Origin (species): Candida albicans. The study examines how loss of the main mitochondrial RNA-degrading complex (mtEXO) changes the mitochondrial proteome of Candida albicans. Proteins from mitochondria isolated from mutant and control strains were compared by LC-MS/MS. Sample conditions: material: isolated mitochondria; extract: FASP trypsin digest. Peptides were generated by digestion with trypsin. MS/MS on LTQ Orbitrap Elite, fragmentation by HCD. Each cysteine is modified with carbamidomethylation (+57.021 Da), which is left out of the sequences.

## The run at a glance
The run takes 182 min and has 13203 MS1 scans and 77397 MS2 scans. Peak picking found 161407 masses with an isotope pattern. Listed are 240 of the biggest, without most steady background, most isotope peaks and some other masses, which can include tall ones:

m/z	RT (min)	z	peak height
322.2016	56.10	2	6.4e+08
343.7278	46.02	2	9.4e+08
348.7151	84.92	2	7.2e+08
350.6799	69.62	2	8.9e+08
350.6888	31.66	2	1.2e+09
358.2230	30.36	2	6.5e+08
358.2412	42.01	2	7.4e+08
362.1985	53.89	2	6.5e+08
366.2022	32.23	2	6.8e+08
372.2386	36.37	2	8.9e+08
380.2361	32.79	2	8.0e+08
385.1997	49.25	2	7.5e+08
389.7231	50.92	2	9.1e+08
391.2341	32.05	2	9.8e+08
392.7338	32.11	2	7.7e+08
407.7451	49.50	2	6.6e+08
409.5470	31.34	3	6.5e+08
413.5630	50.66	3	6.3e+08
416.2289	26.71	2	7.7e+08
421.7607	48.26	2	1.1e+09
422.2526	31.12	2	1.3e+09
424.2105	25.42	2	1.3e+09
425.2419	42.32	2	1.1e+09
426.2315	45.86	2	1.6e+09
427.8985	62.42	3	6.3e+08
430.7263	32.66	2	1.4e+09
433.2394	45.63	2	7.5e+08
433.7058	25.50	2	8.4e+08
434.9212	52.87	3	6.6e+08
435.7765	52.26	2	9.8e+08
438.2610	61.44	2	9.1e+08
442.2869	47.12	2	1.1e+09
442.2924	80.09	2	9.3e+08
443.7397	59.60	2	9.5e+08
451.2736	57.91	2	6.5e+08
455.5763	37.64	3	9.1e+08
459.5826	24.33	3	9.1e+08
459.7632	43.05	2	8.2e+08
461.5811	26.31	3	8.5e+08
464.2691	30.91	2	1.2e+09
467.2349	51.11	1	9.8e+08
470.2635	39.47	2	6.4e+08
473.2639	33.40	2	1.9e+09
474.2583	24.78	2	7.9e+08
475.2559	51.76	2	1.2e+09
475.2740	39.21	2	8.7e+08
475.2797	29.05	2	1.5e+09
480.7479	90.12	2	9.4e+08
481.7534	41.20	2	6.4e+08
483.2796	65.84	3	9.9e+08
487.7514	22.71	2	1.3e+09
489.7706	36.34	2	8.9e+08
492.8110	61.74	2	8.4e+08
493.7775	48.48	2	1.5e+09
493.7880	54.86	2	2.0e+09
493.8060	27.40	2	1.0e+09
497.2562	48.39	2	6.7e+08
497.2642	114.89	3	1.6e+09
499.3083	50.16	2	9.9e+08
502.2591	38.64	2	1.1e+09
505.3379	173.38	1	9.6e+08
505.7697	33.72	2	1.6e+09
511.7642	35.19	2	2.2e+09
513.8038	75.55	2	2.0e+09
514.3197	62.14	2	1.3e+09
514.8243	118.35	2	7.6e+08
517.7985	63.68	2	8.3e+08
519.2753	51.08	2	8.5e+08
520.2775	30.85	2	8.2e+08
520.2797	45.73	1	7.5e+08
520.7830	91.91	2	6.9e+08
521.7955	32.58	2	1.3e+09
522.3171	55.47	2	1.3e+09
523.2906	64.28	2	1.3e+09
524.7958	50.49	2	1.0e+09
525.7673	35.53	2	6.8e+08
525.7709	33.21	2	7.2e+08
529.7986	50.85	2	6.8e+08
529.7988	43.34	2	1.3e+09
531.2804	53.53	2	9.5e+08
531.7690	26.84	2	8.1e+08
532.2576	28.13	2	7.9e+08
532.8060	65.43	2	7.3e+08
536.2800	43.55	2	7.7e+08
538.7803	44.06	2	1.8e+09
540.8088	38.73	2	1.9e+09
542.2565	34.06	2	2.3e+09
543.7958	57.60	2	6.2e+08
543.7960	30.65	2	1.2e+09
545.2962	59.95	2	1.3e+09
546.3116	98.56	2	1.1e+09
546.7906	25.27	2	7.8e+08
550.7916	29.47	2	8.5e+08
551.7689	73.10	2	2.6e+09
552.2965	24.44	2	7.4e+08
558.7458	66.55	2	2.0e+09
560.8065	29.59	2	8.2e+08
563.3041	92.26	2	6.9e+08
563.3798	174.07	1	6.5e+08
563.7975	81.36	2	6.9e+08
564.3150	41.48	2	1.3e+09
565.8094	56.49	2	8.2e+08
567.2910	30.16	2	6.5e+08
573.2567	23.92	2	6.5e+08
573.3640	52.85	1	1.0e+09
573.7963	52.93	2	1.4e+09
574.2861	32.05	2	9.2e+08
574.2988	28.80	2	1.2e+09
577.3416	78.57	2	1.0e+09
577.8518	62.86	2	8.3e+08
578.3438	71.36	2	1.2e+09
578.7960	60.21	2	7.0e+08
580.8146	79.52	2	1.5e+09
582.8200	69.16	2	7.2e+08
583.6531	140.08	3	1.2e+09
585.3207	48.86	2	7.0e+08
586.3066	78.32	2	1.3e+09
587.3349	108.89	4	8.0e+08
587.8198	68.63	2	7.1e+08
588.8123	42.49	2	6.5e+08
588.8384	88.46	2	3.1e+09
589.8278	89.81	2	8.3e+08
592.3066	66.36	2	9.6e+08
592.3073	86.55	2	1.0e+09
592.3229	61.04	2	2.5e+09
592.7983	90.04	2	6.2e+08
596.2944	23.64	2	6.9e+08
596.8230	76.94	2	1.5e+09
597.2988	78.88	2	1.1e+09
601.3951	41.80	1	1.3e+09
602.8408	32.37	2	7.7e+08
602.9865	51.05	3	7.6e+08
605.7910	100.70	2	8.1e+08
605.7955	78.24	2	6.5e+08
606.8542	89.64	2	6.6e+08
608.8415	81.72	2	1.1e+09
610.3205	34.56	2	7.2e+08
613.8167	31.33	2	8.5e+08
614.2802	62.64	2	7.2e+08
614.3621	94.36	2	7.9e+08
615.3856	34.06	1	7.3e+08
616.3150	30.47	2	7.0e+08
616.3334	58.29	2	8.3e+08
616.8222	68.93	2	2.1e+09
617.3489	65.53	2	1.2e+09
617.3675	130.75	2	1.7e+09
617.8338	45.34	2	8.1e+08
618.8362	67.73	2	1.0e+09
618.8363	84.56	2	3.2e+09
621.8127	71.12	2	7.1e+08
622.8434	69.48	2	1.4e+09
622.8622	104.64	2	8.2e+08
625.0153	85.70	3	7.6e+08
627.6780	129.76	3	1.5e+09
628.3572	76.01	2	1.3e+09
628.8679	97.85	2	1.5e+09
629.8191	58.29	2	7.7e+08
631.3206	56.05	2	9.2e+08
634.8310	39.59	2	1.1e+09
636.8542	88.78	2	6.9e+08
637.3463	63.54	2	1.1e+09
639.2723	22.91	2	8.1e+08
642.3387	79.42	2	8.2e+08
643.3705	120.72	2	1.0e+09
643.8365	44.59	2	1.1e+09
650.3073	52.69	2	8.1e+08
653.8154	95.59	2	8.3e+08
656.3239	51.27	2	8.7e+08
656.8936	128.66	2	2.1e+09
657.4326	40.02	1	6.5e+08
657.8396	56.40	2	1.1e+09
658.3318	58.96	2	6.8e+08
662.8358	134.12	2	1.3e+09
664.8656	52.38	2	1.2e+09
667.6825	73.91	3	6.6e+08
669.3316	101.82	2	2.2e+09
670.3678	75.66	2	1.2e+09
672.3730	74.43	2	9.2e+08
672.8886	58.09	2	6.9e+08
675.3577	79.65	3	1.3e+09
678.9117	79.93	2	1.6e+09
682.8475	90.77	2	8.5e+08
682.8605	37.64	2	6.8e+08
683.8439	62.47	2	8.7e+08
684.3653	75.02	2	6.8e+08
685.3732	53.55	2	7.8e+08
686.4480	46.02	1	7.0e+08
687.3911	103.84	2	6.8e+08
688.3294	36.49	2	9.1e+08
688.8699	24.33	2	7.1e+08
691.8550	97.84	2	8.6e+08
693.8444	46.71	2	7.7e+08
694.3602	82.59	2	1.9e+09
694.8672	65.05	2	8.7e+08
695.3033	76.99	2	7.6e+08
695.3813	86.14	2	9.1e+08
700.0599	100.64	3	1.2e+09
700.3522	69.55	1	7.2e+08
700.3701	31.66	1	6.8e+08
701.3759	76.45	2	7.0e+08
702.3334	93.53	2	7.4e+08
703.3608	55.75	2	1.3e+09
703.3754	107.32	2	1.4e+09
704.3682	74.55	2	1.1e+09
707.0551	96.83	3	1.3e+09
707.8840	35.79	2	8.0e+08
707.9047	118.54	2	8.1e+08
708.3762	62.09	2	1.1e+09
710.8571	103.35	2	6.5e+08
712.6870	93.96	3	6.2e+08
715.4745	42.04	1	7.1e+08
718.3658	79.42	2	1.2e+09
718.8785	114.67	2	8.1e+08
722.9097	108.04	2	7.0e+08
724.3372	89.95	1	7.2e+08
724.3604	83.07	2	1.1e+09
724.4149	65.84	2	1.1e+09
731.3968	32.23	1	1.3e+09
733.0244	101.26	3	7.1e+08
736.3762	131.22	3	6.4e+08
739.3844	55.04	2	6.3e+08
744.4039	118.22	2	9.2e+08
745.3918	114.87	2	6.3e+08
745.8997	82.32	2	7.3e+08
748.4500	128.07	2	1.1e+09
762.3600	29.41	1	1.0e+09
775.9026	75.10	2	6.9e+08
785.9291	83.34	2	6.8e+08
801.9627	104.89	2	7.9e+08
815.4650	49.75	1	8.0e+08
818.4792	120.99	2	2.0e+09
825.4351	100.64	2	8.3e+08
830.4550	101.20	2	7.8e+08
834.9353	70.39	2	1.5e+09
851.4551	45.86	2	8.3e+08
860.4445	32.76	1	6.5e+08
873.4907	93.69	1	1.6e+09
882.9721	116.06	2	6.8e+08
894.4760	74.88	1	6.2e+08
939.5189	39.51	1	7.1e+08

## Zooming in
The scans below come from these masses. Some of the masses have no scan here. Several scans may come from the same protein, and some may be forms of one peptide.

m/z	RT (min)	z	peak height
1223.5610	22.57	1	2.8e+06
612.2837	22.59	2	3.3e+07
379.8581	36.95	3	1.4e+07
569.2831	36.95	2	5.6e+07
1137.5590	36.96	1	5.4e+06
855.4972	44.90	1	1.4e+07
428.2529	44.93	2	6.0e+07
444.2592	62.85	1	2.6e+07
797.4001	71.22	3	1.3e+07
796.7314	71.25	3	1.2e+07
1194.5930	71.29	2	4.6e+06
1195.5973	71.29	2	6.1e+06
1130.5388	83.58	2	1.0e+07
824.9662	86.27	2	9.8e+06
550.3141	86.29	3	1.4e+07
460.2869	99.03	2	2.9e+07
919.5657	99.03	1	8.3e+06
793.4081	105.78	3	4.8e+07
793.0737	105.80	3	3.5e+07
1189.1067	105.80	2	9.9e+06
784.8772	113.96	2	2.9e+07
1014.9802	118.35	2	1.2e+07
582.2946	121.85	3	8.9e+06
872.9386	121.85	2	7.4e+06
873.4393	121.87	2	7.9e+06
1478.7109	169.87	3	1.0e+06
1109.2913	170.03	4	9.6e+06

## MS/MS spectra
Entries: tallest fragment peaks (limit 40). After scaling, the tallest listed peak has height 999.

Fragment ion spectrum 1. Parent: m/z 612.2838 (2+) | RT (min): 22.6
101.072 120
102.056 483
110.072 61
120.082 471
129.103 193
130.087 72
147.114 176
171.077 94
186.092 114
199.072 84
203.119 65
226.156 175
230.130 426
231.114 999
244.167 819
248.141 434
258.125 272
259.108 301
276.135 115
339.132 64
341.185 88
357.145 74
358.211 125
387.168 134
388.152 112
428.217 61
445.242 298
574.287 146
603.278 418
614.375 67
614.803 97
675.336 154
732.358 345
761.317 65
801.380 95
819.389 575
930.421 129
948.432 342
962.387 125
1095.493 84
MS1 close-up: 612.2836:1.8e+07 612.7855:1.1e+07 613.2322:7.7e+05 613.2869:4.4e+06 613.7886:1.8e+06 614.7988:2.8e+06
Peaks accounted for:
- y1+ +K, 147.114
- y2+ +P, 244.167
- y3+ +N, 358.211
- y4+ +S, 445.242
- y5+ +E, 574.287
- y6+ +T, 675.336
- y7+ +G, 732.358
- y8+ +S, 819.389
- y9+ +E, 948.432
- y10+ +F, 1095.493
- b2+ +QF, 276.135
- y1-H2O+, 129.103
- y1-NH3+, 130.087
- y2-H2O+, 226.156
- y3-NH3+, 341.185
- y4-NH3+, 428.217
- y8-H2O+, 801.380
- y9-H2O+, 930.421
- b2-H2O+, 258.125
- b2-NH3+, 259.108
- b3-H2O+, 387.168
- b3-NH3+, 388.152
- b7-H2O+, 761.317
- b9-H2O+, 962.387
- a1+, 101.072
- a2+, 248.141
- precursor-H2O++, 603.278
- imm E, 102.056
- imm F, 120.082
Match: QFESGTESNPK (very strong, 99%)

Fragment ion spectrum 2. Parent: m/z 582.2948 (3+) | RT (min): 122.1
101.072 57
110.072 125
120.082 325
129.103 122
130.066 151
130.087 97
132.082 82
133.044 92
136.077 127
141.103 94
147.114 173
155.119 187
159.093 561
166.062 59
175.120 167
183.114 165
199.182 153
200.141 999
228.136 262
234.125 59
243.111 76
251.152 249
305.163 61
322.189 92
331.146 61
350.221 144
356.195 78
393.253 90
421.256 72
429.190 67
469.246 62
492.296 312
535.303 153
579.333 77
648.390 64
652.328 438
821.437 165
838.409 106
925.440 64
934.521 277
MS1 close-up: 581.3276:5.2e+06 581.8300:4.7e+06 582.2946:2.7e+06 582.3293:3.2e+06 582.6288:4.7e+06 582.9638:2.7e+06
Peaks accounted for:
- y1+ +R, 175.120
- y2+ +F, 322.189
- y4+ +GL, 492.296
- y5+ +C, 652.328
- y6+ +W, 838.409
- y7+ +S, 925.440
- b2+ +LH, 251.152
- b3+ +V, 350.221
- b4+ +A, 421.256
- b5+ +N, 535.303
- b6+ +L, 648.390
- y2-NH3+, 305.163
- int CGL, 331.146
- int ANLG, 356.195
- imm H, 110.072
- imm F, 120.082
- imm C(cam), 133.044
- imm W, 159.093
Match: LHVANLGDSWCGLFR (very strong, 99%)
Probable second peptide in the scan: NILNQWFVK, charge 2, m/z 581.33; its peaks: y1+ 147.114, b2+ 228.136, y3+ 393.253, y4+ 579.333, y6+ 821.437, y7+ 934.521

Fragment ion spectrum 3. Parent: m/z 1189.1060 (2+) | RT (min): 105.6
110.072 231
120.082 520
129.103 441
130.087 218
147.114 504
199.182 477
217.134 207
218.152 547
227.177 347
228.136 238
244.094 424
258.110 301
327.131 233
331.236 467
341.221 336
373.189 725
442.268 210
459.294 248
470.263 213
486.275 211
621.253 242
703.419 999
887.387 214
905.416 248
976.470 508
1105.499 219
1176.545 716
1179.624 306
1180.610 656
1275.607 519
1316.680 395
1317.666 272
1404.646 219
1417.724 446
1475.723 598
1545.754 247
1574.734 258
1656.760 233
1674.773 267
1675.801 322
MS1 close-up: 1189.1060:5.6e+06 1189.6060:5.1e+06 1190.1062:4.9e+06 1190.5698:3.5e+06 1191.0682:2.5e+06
Peaks accounted for:
- y1+ +K, 147.114
- y2+ +A, 218.152
- y3+ +L, 331.236
- y4+ +Q, 459.294
- y6+ +PF, 703.419
- y10+, 1179.624
- y11+ +H, 1316.680
- y12+ +T, 1417.724
- b2+ +LI, 227.177
- b3+ +N, 341.221
- b4+ +E, 470.263
- y1-H2O+, 129.103
- y1-NH3+, 130.087
- y4-NH3+, 442.268
- a2+, 199.182
- int IN, 228.136
- int NE, 244.094
- int PFQ, 373.189
- int PFQL, 486.275
- imm H, 110.072
- imm F, 120.082
Match: LINETNFQTHNFNTPFQLAK (very strong, 99%)

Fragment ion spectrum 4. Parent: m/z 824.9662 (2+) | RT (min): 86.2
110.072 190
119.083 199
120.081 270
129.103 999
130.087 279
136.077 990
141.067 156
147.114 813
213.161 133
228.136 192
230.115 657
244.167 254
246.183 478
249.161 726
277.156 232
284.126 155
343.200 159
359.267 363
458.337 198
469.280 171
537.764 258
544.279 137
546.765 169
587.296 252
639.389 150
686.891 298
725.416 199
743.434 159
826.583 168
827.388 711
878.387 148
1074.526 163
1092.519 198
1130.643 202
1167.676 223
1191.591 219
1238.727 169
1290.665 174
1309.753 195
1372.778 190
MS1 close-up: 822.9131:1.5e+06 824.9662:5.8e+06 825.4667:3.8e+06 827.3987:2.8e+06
Peaks accounted for:
- y1+ +K, 147.114
- y2+ +V, 246.183
- y3+ +L, 359.267
- y4+ +V, 458.337
- y10+, 1130.643
- y13+ +GGK, 1372.778
- y13++, 686.891
- y14++ +L, 743.434
- b2+ +YL, 277.156
- b8+, 878.387
- b10+ +IT, 1092.519
- b10++, 546.765
- b11+ +V, 1191.591
- b12+ +V, 1290.665
- y1-H2O+, 129.103
- y1-NH3+, 130.087
- b10-H2O+, 1074.526
- b10-H2O++, 537.764
- b11-H2O++, 587.296
- a2+, 249.161
- int VL, 213.161
- int LGG, 228.136
- imm Y, 136.077
Match: YLGGKEDDITVVLVK (very strong, 99%)

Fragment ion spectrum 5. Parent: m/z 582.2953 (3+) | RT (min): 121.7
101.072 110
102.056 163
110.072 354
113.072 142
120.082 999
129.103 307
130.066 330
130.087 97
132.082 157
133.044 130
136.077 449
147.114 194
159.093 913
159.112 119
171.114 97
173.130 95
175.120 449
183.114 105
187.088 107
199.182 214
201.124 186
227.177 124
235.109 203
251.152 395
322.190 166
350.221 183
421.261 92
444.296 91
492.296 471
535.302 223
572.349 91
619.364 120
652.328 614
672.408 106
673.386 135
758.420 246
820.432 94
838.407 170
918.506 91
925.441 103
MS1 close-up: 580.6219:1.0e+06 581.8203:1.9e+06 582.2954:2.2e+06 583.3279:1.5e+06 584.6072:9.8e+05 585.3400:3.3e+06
The same precursor as scan 2 and at about the same time. Shared peaks include that scan's b4+, b5+, y1+, y2+, y4+, y5+, y6+ and y7+.
Peaks accounted for:
- y1+ +R, 175.120
- y2+ +F, 322.190
- y4+ +GL, 492.296
- y5+ +C, 652.328
- y6+ +W, 838.407
- y7+ +S, 925.441
- b2+ +LH, 251.152
- b3+ +V, 350.221
- b4+ +A, 421.261
- b5+ +N, 535.302
- b8+ +LGD, 820.432
- int VA, 171.114
- imm H, 110.072
- imm F, 120.082
- imm C(cam), 133.044
- imm W, 159.093
Match: LHVANLGDSWCGLFR (very strong, 99%)

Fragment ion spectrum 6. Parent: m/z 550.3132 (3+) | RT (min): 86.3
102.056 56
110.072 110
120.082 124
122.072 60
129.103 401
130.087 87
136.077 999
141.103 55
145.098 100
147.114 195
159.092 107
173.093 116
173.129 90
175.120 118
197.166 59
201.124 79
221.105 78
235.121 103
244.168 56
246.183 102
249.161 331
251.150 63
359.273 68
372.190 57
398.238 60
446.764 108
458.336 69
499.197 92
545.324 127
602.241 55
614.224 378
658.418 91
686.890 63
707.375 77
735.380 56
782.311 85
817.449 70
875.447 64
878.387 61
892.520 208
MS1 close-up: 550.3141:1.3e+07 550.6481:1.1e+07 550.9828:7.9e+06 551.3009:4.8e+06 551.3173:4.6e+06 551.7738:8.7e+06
The same neutral mass as scan 4, in a different charge state and at about the same time. Recurring here: that scan's b8+, y1+, y2+, y4+ and y13++.
Peaks accounted for:
- y1+ +K, 147.114
- y2+ +V, 246.183
- y4+ +VL, 458.336
- y13++, 686.890
- b8+, 878.387
- y1-H2O+, 129.103
- y1-NH3+, 130.087
- a2+, 249.161
- int GGKE, 372.190
- imm E, 102.056
- imm Y, 136.077
Match: YLGGKEDDITVVLVK (strong, 90%)

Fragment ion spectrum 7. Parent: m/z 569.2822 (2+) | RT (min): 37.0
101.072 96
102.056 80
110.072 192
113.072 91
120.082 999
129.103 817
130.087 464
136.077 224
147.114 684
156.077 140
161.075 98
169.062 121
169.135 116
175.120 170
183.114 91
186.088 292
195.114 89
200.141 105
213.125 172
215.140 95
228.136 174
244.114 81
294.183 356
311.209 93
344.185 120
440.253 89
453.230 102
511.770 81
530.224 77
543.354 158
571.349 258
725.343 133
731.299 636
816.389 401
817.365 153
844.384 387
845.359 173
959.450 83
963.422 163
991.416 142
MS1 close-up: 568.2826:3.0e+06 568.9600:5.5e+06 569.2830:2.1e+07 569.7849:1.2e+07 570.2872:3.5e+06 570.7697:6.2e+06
Peaks accounted for:
- y1+ +K, 147.114
- y2+ +F, 294.183
- y8++, 511.770
- b4+, 530.224
- b6+ +SN, 731.299
- b7+ +L, 844.384
- y1-H2O+, 129.103
- y1-NH3+, 130.087
- a7+, 816.389
- int NL-CO, 200.141
- int NL, 228.136
- imm E, 102.056
- imm F, 120.082
Match: DREESNLFK (very strong, 99%)

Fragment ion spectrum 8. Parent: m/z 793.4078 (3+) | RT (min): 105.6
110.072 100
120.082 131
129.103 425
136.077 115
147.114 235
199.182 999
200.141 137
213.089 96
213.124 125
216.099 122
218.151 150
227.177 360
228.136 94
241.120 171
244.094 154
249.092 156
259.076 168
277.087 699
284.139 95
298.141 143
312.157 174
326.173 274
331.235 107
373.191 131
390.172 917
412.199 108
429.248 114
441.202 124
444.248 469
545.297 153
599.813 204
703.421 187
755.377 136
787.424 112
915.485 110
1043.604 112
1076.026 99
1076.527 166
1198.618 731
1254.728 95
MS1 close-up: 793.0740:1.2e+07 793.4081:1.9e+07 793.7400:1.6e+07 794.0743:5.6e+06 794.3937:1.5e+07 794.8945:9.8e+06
Peaks accounted for:
- y1+ +K, 147.114
- y2+ +A, 218.151
- y3+ +L, 331.235
- y6+ +PFQ, 703.421
- y18++, 1076.026
- y19+++ +I, 755.377
- b2+ +LI, 227.177
- y1-H2O+, 129.103
- y2-H2O+, 200.141
- a2+, 199.182
- int PFQ, 373.191
- imm H, 110.072
- imm F, 120.082
- y18++ iso1, 1076.527
Match: LINETNFQTHNFNTPFQLAK isolated at M+1 (strong, 85%)

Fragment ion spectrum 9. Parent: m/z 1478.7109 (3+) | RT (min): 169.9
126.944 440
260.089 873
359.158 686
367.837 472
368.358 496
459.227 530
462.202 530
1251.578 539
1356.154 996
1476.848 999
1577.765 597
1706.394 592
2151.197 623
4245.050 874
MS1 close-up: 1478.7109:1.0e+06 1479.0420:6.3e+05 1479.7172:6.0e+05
Peaks accounted for:
- y23++, 1356.154
- b3+ +SGD, 260.089
- b4+ +V, 359.158
Match: SGDVVMFATDGVTDN[+0.9840]VIPQDIELFLKDHEETNQLDDVANK isolated at M+1 (weak, 45%) / SGDVVMFATDGVTDNVIPQDIELFLKDHEETNQLDDVANK isolated at M+2 (very weak, 10%)

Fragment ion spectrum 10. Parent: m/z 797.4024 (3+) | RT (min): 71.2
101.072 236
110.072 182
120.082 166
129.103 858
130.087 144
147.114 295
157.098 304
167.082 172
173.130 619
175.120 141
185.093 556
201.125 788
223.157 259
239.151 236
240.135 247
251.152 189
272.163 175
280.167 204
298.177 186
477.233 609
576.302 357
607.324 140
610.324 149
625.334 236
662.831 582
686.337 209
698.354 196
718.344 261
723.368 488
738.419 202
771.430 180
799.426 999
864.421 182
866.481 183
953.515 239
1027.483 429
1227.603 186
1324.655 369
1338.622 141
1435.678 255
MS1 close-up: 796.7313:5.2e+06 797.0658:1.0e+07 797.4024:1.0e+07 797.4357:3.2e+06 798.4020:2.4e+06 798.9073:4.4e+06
Peaks accounted for:
- y1+ +K, 147.114
- y4+ +SNE, 477.233
- y5+ +V, 576.302
- y6+ +F, 723.368
- y12+, 1338.622
- y13+ +P, 1435.678
- y13++, 718.344
- b6+, 625.334
- b7+ +L, 738.419
- b8+ +Q, 866.481
- b9+ +S, 953.515
- y1-H2O+, 129.103
- y1-NH3+, 130.087
- b2-H2O+, 239.151
- b2-NH3+, 240.135
- b6-H2O+, 607.324
- int PSL-H2O, 280.167
- int PSL, 298.177
- int PSPSLQ, 610.324
- imm Q, 101.072
- imm F, 120.082
Match: KQPSPSLQSPSGEDNLFVSNEK isolated at M+2 (strong, 90%)

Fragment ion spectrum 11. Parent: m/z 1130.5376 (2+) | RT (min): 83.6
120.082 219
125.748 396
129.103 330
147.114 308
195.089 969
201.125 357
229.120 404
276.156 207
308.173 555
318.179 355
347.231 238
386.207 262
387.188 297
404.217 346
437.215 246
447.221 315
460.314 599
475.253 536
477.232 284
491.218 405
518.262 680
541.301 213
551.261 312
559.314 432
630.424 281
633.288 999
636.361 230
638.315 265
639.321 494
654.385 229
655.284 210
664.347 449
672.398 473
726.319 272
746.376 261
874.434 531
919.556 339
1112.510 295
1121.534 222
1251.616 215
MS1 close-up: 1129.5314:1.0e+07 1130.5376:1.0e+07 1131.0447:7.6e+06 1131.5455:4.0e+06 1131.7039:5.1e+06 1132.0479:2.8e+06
Peaks accounted for:
- y1+ +K, 147.114
- y2+ +E, 276.156
- y4+ +SN, 477.232
- y1-H2O+, 129.103
- precursor-H2O++, 1121.534
- imm F, 120.082
Match: QPSPSLQSPSGEDNLFVSNEK (weak, 45%)

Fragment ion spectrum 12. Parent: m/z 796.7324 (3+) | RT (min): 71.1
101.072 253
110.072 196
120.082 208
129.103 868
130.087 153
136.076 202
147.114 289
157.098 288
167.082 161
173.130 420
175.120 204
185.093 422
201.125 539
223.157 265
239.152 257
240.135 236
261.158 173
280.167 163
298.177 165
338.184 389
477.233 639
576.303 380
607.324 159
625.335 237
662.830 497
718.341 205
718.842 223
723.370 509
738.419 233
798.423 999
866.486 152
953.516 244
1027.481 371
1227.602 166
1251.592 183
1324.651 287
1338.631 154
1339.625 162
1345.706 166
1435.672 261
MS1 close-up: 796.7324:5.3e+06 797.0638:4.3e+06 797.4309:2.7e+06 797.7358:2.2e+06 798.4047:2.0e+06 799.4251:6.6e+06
Peaks accounted for:
- y1+ +K, 147.114
- y4+ +SNE, 477.233
- y5+ +V, 576.303
- y6+ +F, 723.370
- y11+, 1251.592
- y12+ +S, 1338.631
- y13+ +P, 1435.672
- y13++, 718.341
- b6+, 625.335
- b7+ +L, 738.419
- b8+ +Q, 866.486
- b9+ +S, 953.516
- y1-H2O+, 129.103
- y1-NH3+, 130.087
- b2-H2O+, 239.152
- b2-NH3+, 240.135
- b6-H2O+, 607.324
- int PSL-H2O, 280.167
- int PSL, 298.177
- imm Q, 101.072
- imm F, 120.082
- y13++ iso1, 718.842
- y12+ iso1, 1339.625
Match: KQPSPSLQSPSGEDNLFVSNEK (strong, 90%)

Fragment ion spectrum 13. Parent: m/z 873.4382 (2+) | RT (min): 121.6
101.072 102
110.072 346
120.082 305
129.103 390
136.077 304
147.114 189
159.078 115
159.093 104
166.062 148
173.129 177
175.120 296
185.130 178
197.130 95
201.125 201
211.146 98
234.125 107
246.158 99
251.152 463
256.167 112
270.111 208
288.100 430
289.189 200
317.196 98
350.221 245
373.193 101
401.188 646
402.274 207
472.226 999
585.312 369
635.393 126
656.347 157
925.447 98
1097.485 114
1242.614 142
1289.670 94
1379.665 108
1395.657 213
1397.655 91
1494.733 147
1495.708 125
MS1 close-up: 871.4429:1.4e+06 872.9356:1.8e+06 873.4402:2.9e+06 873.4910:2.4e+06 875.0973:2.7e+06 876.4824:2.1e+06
Peaks accounted for:
- y1+ +R, 175.120
- y7+, 925.447
- y9+ +GD, 1097.485
- y12+ +ANL, 1395.657
- y13+ +V, 1494.733
- b2+ +LH, 251.152
- b3+ +V, 350.221
- imm H, 110.072
- imm F, 120.082
- imm W, 159.093
Match: LHVANLGDSWCGLFR isolated at M+1 (strong, 90%)

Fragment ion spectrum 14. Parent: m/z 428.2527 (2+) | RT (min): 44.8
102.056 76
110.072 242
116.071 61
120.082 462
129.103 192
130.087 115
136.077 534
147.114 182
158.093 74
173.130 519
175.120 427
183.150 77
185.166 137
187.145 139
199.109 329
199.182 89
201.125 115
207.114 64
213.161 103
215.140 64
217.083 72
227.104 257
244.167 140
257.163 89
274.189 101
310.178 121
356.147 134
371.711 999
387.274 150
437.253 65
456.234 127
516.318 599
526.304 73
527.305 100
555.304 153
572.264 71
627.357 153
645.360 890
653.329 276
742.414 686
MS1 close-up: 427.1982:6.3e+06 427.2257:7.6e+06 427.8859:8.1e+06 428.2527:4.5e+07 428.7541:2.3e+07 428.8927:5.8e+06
Peaks accounted for:
- y1+ +R, 175.120
- y2+ +V, 274.189
- y3+ +I, 387.274
- y4+ +E, 516.318
- y5+ +E, 645.360
- y6+ +P, 742.414
- y6++, 371.711
- y1-NH3+, 158.093
- y2-NH3+, 257.163
- a2+, 183.150
- int IV-CO, 185.166
- int PE-CO, 199.109
- int IV, 213.161
- int PE, 227.104
- int PEE, 356.147
- imm E, 102.056
Match: IPEEIVR (very strong, 99%)

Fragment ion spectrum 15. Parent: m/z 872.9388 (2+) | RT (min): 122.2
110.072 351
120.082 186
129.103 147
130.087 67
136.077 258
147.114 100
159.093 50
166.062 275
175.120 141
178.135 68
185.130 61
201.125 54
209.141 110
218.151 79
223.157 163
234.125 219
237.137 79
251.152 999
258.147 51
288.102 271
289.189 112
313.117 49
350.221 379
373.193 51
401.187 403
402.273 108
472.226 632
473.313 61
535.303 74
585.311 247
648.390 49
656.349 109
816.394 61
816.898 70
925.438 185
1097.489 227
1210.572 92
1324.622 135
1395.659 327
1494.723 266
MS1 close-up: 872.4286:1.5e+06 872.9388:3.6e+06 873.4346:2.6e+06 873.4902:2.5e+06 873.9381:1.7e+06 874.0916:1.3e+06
The same neutral mass as scan 2, in a different charge state and at about the same time. Shared peaks include scan 2's b2+, b3+, b5+, b6+, y1+ and y7+.
Peaks accounted for:
- y1+ +R, 175.120
- y7+, 925.438
- y9+ +GD, 1097.489
- y10+ +L, 1210.572
- y11+ +N, 1324.622
- y12+ +A, 1395.659
- y13+ +V, 1494.723
- y14++ +H, 816.394
- b2+ +LH, 251.152
- b3+ +V, 350.221
- b5+ +AN, 535.303
- b6+ +L, 648.390
- a2+, 223.157
- int HV-CO, 209.141
- int HV, 237.137
- imm H, 110.072
- imm F, 120.082
- imm W, 159.093
- y14++ iso1, 816.898
Match: LHVANLGDSWCGLFR (very strong, 99%)

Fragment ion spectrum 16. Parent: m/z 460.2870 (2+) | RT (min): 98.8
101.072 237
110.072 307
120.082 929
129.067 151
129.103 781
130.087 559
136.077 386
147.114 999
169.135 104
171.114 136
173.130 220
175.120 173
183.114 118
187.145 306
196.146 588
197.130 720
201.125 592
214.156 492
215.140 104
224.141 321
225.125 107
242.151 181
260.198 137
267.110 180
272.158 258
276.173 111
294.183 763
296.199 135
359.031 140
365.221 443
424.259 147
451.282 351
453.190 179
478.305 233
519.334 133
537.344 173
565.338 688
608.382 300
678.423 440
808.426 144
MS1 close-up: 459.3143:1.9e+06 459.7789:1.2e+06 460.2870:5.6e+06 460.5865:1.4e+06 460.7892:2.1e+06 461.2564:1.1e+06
Peaks accounted for:
- y1+ +K, 147.114
- y2+ +F, 294.183
- y3+ +A, 365.221
- y4+ +L, 478.305
- y5+ +S, 565.338
- y6+ +L, 678.423
- b2+ +QL, 242.151
- y1-H2O+, 129.103
- y1-NH3+, 130.087
- y2-H2O+, 276.173
- b2-H2O+, 224.141
- b2-NH3+, 225.125
- b4-H2O+, 424.259
- b5-H2O+, 537.344
- b6-H2O+, 608.382
- a1+, 101.072
- a2+, 214.156
- precursor-H2O++, 451.282
- int LS-CO, 173.130
- int LS-H2O, 183.114
- int LS, 201.125
- imm F, 120.082
Match: QLLSLAFK (very strong, 99%)

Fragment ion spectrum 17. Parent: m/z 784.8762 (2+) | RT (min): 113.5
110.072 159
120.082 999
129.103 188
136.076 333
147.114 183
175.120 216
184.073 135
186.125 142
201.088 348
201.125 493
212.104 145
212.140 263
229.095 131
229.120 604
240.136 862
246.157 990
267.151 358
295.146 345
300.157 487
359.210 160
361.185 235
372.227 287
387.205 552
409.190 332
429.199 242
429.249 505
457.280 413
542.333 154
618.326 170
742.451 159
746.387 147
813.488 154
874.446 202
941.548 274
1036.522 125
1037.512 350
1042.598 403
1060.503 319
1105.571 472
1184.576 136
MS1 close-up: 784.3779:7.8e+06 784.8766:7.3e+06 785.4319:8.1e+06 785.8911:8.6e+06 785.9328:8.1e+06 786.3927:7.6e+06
Peaks accounted for:
- y1+ +R, 175.120
- y10+, 1105.571
- imm F, 120.082
Match: DSNFPSAFAQELSR (weak, 60%) / FFNVPEFDDPNVK isolated at M+1 (very weak, 15%)

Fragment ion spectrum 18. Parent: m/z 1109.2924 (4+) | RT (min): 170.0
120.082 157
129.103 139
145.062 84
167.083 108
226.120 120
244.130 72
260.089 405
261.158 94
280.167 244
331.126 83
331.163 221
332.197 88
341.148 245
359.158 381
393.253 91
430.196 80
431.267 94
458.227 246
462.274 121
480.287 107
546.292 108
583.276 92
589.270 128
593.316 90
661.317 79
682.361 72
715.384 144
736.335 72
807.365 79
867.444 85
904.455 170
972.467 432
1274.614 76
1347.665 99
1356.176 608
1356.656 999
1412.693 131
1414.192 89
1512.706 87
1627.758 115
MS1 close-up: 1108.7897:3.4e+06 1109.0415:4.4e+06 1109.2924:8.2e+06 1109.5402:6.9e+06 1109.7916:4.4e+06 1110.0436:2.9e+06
Peaks accounted for:
- y2+ +NK, 261.158
- y3+ +A, 332.197
- y4+ +V, 431.267
- y5+ +D, 546.292
- y6+ +D, 661.317
- y6++, 331.163
- y13+, 1512.706
- y23++, 1356.176
- y23+++, 904.455
- b2+ +SG, 145.062
- b3+ +D, 260.089
- b4+ +V, 359.158
- b5+ +V, 458.227
- b6+ +M, 589.270
- b7+ +F, 736.335
- b8+ +A, 807.365
- y1-H2O+, 129.103
- y2-NH3+, 244.130
- y23-NH3++, 1347.665
- b4-H2O+, 341.148
- int PQ, 226.120
- int TDN, 331.126
- int VTDN, 430.196
- int PQDIE, 583.276
- imm F, 120.082
Match: SGDVVMFATDGVTDNVIPQDIELFLKDHEETNQLDDVANK isolated at M+2 (strong, 85%)

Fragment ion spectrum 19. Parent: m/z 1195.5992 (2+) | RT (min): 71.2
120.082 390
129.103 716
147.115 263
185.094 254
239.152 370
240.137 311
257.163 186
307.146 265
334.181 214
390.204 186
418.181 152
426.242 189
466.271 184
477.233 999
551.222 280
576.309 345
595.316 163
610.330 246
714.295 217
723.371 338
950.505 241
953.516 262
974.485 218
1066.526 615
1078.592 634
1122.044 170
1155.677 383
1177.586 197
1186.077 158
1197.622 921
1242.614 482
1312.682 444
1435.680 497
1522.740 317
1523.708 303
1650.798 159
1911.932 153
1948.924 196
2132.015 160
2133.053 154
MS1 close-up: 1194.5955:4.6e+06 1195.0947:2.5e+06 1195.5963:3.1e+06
Peaks accounted for:
- y1+ +K, 147.115
- y3+ +NE, 390.204
- y4+ +S, 477.233
- y5+ +V, 576.309
- y6+ +F, 723.371
- y8+ +NL, 950.505
- y13+, 1435.680
- y14+ +S, 1522.740
- y15+ +Q, 1650.798
- y18++ +PSL, 974.485
- y20+ +PS, 2132.015
- y20++, 1066.526
- b2+ +KQ, 257.163
- b9+, 953.516
- b18+, 1911.932
- y1-H2O+, 129.103
- y21-NH3++, 1122.044
- b2-H2O+, 239.152
- b2-NH3+, 240.137
- b12-NH3+, 1177.586
- precursor-NH3++, 1186.077
- int PS, 185.094
- int FVS, 334.181
- int PSLQ, 426.242
- int PSPSLQ, 610.330
- imm F, 120.082
Match: KQPSPSLQSPSGEDNLFVSNEK isolated at M+2 (strong, 90%)

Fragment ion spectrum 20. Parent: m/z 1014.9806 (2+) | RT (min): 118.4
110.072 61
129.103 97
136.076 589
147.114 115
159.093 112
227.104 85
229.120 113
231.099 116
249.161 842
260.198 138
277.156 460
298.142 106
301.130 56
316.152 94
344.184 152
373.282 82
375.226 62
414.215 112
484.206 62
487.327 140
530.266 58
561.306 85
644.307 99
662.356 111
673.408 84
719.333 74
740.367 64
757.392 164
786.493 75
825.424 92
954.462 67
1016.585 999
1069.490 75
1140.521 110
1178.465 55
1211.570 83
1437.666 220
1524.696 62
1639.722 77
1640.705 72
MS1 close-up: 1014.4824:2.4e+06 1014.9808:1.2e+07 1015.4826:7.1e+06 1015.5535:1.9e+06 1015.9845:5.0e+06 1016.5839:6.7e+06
Peaks accounted for:
- y1+ +K, 147.114
- y2+ +L, 260.198
- y3+ +D, 375.226
- y4+ +W, 561.306
- y5+ +T, 662.356
- y6+ +Y, 825.424
- y7+ +E, 954.462
- y8+ +D, 1069.490
- y9+ +A, 1140.521
- y10+ +A, 1211.570
- y12+ +PE, 1437.666
- y12++, 719.333
- y13+ +S, 1524.696
- y14+ +D, 1639.722
- b2+ +YI, 277.156
- y1-H2O+, 129.103
- a2+, 249.161
- int PE, 227.104
- int ID, 229.120
- int PEA, 298.142
- int IDS, 316.152
- int PEAAD, 484.206
- imm Y, 136.076
- imm W, 159.093
Match: YIIDSPEAADEYTWDLK (very strong, 99%)

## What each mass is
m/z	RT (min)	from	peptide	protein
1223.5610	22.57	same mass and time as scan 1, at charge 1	QFESGTESNPK	PTC7
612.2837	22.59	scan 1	QFESGTESNPK	PTC7
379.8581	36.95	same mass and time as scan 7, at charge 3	DREESNLFK	PTC7
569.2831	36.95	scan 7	DREESNLFK	PTC7
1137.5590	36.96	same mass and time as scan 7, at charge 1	DREESNLFK	PTC7
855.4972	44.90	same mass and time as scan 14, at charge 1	IPEEIVR	PTC7
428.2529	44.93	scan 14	IPEEIVR	PTC7
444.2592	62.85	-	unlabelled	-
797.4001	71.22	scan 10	KQPSPSLQSPSGEDNLFVSNEK isolated at M+2	PTC7
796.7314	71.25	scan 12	KQPSPSLQSPSGEDNLFVSNEK	PTC7
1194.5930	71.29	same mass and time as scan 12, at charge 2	KQPSPSLQSPSGEDNLFVSNEK	PTC7
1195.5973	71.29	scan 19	KQPSPSLQSPSGEDNLFVSNEK isolated at M+2	PTC7
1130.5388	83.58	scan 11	QPSPSLQSPSGEDNLFVSNEK (only a guess)	PTC7, if the peptide is right
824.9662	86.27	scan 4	YLGGKEDDITVVLVK	PTC7
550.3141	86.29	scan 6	YLGGKEDDITVVLVK	PTC7
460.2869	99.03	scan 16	QLLSLAFK	PTC7
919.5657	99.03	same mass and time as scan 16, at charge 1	QLLSLAFK	PTC7
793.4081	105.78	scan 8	LINETNFQTHNFNTPFQLAK isolated at M+1	PTC7
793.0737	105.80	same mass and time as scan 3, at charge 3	LINETNFQTHNFNTPFQLAK	PTC7
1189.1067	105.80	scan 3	LINETNFQTHNFNTPFQLAK	PTC7
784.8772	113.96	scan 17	DSNFPSAFAQELSR (uncertain)	PTC7, if the peptide is right
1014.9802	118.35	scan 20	YIIDSPEAADEYTWDLK	PTC7
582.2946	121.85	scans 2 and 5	LHVANLGDSWCGLFR	PTC7
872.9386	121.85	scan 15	LHVANLGDSWCGLFR	PTC7
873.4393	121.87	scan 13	LHVANLGDSWCGLFR isolated at M+1	PTC7
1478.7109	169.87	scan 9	SGDVVMFATDGVTDN[+0.9840]VIPQDIELFLKDHEETNQLDDVANK isolated at M+1 (only a guess)	PTC7, if the peptide is right
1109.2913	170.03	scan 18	SGDVVMFATDGVTDNVIPQDIELFLKDHEETNQLDDVANK isolated at M+2	PTC7

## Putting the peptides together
- Scans 1, 2, 3, 4, 5, 6, 7, 8, 10, 12, 13, 14, 15, 16, 18, 19 and 20: 10 peptides of Protein phosphatase (PTC7, A0A1D8PL06). These scans cover residues 84-92, 94-115, 151-169, 195-209, 213-239, 248-304 and 334-348 of its 350 residues. Scans 9, 11 and 17 may belong here too.